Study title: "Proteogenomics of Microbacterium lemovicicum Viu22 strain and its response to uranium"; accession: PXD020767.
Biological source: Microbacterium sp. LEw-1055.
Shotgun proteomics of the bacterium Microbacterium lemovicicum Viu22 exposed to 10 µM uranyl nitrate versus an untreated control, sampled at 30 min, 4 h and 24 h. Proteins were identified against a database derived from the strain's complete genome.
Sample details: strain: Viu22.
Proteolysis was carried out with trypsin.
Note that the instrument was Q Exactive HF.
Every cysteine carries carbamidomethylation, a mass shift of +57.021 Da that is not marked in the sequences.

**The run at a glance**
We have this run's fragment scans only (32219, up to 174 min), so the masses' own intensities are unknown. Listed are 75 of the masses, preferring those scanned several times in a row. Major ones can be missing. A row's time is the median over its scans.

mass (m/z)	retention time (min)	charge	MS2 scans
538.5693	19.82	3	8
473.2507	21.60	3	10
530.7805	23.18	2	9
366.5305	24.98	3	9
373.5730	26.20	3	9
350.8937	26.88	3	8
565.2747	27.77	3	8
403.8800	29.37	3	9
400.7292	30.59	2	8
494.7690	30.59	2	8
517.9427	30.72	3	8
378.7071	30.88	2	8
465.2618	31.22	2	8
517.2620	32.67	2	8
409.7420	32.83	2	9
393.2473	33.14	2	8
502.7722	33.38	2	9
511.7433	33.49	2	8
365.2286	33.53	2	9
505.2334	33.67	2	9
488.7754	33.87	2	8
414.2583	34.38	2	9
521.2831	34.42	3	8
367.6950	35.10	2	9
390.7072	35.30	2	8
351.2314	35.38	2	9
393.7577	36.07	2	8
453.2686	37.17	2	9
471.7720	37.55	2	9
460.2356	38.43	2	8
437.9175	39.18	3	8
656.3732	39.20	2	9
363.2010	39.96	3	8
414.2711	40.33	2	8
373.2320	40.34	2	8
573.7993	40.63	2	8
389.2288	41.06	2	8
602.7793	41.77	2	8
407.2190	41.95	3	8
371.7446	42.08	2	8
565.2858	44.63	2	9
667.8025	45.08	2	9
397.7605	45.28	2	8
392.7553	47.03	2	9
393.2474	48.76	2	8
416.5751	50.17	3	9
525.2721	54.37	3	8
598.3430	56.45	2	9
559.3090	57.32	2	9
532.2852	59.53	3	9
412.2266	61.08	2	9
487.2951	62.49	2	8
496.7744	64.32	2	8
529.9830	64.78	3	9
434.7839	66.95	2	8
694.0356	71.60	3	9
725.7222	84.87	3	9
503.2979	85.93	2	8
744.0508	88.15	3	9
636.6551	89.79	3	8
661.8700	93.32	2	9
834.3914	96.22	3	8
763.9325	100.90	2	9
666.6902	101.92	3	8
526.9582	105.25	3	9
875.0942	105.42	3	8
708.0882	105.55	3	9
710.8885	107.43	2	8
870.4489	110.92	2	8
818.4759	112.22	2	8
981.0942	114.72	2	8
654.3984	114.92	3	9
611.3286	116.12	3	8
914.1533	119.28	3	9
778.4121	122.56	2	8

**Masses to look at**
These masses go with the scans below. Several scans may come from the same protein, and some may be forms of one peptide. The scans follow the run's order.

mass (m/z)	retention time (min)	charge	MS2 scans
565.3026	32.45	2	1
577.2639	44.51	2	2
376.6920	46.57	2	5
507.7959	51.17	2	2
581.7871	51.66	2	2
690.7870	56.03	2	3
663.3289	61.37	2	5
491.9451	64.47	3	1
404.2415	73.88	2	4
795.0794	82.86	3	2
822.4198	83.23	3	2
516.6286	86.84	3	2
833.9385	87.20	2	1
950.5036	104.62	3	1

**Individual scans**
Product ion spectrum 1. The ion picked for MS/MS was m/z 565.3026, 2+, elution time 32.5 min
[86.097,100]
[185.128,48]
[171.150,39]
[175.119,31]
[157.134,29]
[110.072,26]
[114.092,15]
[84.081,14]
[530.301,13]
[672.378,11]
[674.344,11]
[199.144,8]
Top hit: LAASDAAGQGLR [0.90]
Peak identities: {"immonium L/I": 86.097, "a2": 157.134, "y1": 175.119, "b2": 185.128, "y5": 530.301, "y7": 672.378}

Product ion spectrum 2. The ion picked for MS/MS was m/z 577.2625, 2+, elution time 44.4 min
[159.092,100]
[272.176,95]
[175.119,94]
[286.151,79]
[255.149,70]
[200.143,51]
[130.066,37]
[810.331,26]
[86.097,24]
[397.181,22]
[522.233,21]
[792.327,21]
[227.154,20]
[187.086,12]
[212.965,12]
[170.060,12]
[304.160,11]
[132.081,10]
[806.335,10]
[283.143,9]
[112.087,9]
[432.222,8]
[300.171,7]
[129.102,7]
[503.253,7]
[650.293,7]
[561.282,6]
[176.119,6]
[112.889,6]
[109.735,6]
Top hit: no confident match

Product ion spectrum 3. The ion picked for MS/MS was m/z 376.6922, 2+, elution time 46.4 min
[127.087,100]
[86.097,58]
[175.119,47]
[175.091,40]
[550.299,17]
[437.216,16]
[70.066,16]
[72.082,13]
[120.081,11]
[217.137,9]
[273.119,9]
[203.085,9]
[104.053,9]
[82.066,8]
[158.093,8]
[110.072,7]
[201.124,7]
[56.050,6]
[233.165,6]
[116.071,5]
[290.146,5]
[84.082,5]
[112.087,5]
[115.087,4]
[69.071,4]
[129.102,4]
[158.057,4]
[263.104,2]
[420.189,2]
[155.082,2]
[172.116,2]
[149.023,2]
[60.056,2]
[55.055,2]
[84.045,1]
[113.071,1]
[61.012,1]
Top hit: none found

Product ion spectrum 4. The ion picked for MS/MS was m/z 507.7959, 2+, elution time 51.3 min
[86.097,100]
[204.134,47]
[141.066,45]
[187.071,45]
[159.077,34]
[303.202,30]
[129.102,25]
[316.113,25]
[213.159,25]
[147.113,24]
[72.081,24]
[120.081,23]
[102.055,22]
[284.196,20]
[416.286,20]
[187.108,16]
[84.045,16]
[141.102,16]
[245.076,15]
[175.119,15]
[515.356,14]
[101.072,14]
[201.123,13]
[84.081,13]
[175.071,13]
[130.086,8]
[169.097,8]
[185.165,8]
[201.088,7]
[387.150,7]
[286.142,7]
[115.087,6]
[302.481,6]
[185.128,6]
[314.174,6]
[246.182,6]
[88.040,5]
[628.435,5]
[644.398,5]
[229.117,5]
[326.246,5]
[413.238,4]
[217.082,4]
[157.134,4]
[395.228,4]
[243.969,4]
Top hit: ADEAIVIVGK [0.98]
Peak identities: {"immonium V": 72.081, "immonium E-H2O": 84.045, "immonium K-NH3": 84.081, "immonium L/I": 86.097, "immonium D": 88.040, "immonium E": 102.055, "y1-H2O": 129.102, "y1-NH3": 130.086, "y1": 147.113, "internal AI-CO": 157.134, "a2": 159.077, "internal AI": 185.128, "internal IV-CO": 185.165, "b2": 187.071, "y2-NH3": 187.108, "internal EA": 201.088, "y2": 204.134, "internal IV": 213.159, "internal DE-CO": 217.082, "internal DE": 245.076, "internal AIV": 284.196, "y3": 303.202, "b3": 316.113, "internal IVI": 326.246, "b4": 387.150, "internal EAIV": 413.238, "y4": 416.286, "y5": 515.356, "y6": 628.435}

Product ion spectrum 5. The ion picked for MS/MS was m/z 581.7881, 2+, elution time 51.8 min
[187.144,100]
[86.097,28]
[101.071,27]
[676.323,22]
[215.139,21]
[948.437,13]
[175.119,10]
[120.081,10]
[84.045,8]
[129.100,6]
Top hit: TLSGQPSMWR [0.85]
Peak identities: {"immonium Q-NH3": 84.045, "immonium L/I": 86.097, "immonium Q": 101.071, "y1": 175.119, "a2": 187.144, "b2": 215.139, "y5": 676.323, "y8": 948.437}

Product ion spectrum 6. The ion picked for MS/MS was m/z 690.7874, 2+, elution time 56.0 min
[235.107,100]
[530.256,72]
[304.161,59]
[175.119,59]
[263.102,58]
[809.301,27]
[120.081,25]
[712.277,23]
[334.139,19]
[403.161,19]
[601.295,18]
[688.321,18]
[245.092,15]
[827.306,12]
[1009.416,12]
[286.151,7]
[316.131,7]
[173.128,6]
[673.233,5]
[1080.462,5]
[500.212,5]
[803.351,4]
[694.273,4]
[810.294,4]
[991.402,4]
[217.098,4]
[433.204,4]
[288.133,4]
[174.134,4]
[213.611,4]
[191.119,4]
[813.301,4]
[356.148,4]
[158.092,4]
Top hit: no confident match

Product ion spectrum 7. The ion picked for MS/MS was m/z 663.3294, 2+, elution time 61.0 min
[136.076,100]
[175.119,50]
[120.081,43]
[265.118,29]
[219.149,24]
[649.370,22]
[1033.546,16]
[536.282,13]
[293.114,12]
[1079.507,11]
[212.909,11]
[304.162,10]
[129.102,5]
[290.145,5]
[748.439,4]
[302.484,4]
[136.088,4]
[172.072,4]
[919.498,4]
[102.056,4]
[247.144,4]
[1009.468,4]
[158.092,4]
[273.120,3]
Top hit: YENGNVIFVDR [0.99]
Peak identities: {"immonium E": 102.056, "immonium F": 120.081, "immonium Y": 136.076, "y1-NH3": 158.092, "internal NG": 172.072, "y1": 175.119, "internal FV-CO": 219.149, "internal FV": 247.144, "a2": 265.118, "y2-NH3": 273.120, "y2": 290.145, "b2": 293.114, "y4": 536.282, "y5": 649.370, "y6": 748.439, "y8": 919.498, "y9": 1033.546}

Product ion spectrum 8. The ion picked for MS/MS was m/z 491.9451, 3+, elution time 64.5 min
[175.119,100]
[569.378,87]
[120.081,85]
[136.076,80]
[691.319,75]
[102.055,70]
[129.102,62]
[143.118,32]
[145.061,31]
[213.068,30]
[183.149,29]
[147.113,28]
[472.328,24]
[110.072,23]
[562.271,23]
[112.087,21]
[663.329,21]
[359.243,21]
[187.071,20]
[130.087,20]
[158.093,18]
Top hit: RGNAYELTPLALR [0.99]
Peak identities: {"immonium E": 102.055, "immonium R-NH3": 112.087, "immonium Y": 136.076, "y1-NH3": 158.093, "y1": 175.119, "y3": 359.243, "y4": 472.328, "b5": 562.271, "y5": 569.378, "b6": 691.319}

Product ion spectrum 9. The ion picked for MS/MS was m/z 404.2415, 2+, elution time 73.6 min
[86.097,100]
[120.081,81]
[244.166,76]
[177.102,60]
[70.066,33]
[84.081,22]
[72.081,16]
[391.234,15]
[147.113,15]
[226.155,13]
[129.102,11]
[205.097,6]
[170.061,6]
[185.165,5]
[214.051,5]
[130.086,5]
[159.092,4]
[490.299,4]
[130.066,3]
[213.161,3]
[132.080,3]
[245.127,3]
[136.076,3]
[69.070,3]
Top hit: GFIVFPK [0.99]
Peak identities: {"immonium P": 70.066, "immonium V": 72.081, "immonium K-NH3": 84.081, "immonium L/I": 86.097, "immonium F": 120.081, "y1-H2O": 129.102, "y1-NH3": 130.086, "y1": 147.113, "a2": 177.102, "internal IV-CO": 185.165, "b2": 205.097, "internal IV": 213.161, "y2-H2O": 226.155, "y2": 244.166, "internal FP": 245.127, "y3": 391.234, "y4": 490.299}

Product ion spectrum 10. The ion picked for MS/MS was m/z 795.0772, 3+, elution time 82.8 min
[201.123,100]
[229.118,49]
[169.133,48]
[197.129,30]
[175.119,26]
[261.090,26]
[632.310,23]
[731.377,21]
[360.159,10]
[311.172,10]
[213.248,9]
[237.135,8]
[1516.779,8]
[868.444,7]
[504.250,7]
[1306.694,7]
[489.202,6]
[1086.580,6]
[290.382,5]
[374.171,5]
Top hit: DLMELYGVRPELVHVQGSGQR [0.90]
Peak identities: {"y1": 175.119, "a2": 201.123, "b2": 229.118, "internal VH": 237.135, "internal ME": 261.090, "b3": 360.159, "internal LME": 374.171, "b4": 489.202, "y5": 504.250, "y6": 632.310, "y7": 731.377, "y8": 868.444, "y12": 1306.694}

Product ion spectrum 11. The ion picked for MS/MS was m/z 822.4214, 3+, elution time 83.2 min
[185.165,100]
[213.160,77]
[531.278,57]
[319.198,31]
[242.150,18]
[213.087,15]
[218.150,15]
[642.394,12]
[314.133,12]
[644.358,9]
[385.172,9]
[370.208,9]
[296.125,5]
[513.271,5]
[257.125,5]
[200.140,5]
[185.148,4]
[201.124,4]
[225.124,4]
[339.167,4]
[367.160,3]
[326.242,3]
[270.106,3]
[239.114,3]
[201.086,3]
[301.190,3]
Top hit: no reliable match

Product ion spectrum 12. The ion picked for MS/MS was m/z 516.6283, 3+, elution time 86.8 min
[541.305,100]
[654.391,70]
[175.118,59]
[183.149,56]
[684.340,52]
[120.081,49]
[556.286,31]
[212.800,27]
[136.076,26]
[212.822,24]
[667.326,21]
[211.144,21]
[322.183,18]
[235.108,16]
Top hit: GVRVEIPLQAYFR [0.99]
Peak identities: {"immonium F": 120.081, "immonium Y": 136.076, "y1": 175.118, "internal IP-CO": 183.149, "internal IP": 211.144, "internal AY": 235.108, "y2": 322.183, "b5": 541.305, "y4": 556.286, "b6": 654.391, "y5-NH3": 667.326, "y5": 684.340}

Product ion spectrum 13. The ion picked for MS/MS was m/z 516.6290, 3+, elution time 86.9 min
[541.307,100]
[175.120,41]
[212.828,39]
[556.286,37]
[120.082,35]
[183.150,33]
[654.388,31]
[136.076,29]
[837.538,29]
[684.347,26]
Same precursor as scan 12 and at about the same time. Shared peaks include scan 12's b5, b6, y1, y4 and y5.
Top hit: GVRVEIPLQAYFR [0.90]
Peak identities: {"immonium F": 120.082, "immonium Y": 136.076, "y1": 175.120, "b5": 541.307, "y4": 556.286, "b6": 654.388, "y5": 684.347}

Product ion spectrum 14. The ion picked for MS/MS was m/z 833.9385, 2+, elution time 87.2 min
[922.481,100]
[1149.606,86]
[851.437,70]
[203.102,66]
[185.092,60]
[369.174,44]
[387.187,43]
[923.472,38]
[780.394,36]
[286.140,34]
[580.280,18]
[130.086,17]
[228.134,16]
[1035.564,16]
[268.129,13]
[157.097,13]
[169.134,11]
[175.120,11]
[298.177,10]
Top hit: TTTTINLAASLANYGR [0.99]
Peak identities: {"y1": 175.120, "b2-H2O": 185.092, "b2": 203.102, "internal IN": 228.134, "b3-H2O": 286.140, "b4-H2O": 387.187, "y5": 580.280, "y7": 780.394, "y8": 851.437, "y9": 922.481, "y10": 1035.564, "y11": 1149.606}

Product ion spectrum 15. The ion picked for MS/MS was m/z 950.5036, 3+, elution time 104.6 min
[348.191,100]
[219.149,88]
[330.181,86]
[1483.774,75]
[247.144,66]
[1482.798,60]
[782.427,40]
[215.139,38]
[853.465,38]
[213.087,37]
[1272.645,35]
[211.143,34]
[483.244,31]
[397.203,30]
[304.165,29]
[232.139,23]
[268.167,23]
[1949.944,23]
Top hit: FVTLQPDVPIGEAPIGSGFAASIVNHGR [0.90]
Peak identities: {"internal PI": 211.143, "internal PD": 213.087, "internal TL": 215.139, "a2": 219.149, "y2": 232.139, "b2": 247.144, "internal PIG": 268.167, "b3-H2O": 330.181, "b3": 348.191, "y4": 483.244, "y7": 782.427, "y8": 853.465, "y13": 1272.645, "y15": 1482.798}

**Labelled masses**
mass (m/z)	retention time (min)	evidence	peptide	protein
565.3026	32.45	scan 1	LAASDAAGQGLR	-
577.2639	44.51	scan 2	no label	-
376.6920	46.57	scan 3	no label	-
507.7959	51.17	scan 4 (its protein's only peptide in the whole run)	ADEAIVIVGK	Flotillin (A0A147FCI6) (rests on one peptide)
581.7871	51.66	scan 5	TLSGQPSMWR	-
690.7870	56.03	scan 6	no label	-
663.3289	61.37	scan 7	YENGNVIFVDR	-
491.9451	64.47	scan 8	RGNAYELTPLALR	-
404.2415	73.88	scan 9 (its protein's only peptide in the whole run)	GFIVFPK	2,5-diketo-D-gluconic acid reductase (A0A147EYE1) (rests on one peptide)
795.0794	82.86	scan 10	DLMELYGVRPELVHVQGSGQR	-
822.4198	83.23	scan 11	no label	-
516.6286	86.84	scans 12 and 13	GVRVEIPLQAYFR	-
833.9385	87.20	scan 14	TTTTINLAASLANYGR	-
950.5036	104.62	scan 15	FVTLQPDVPIGEAPIGSGFAASIVNHGR	-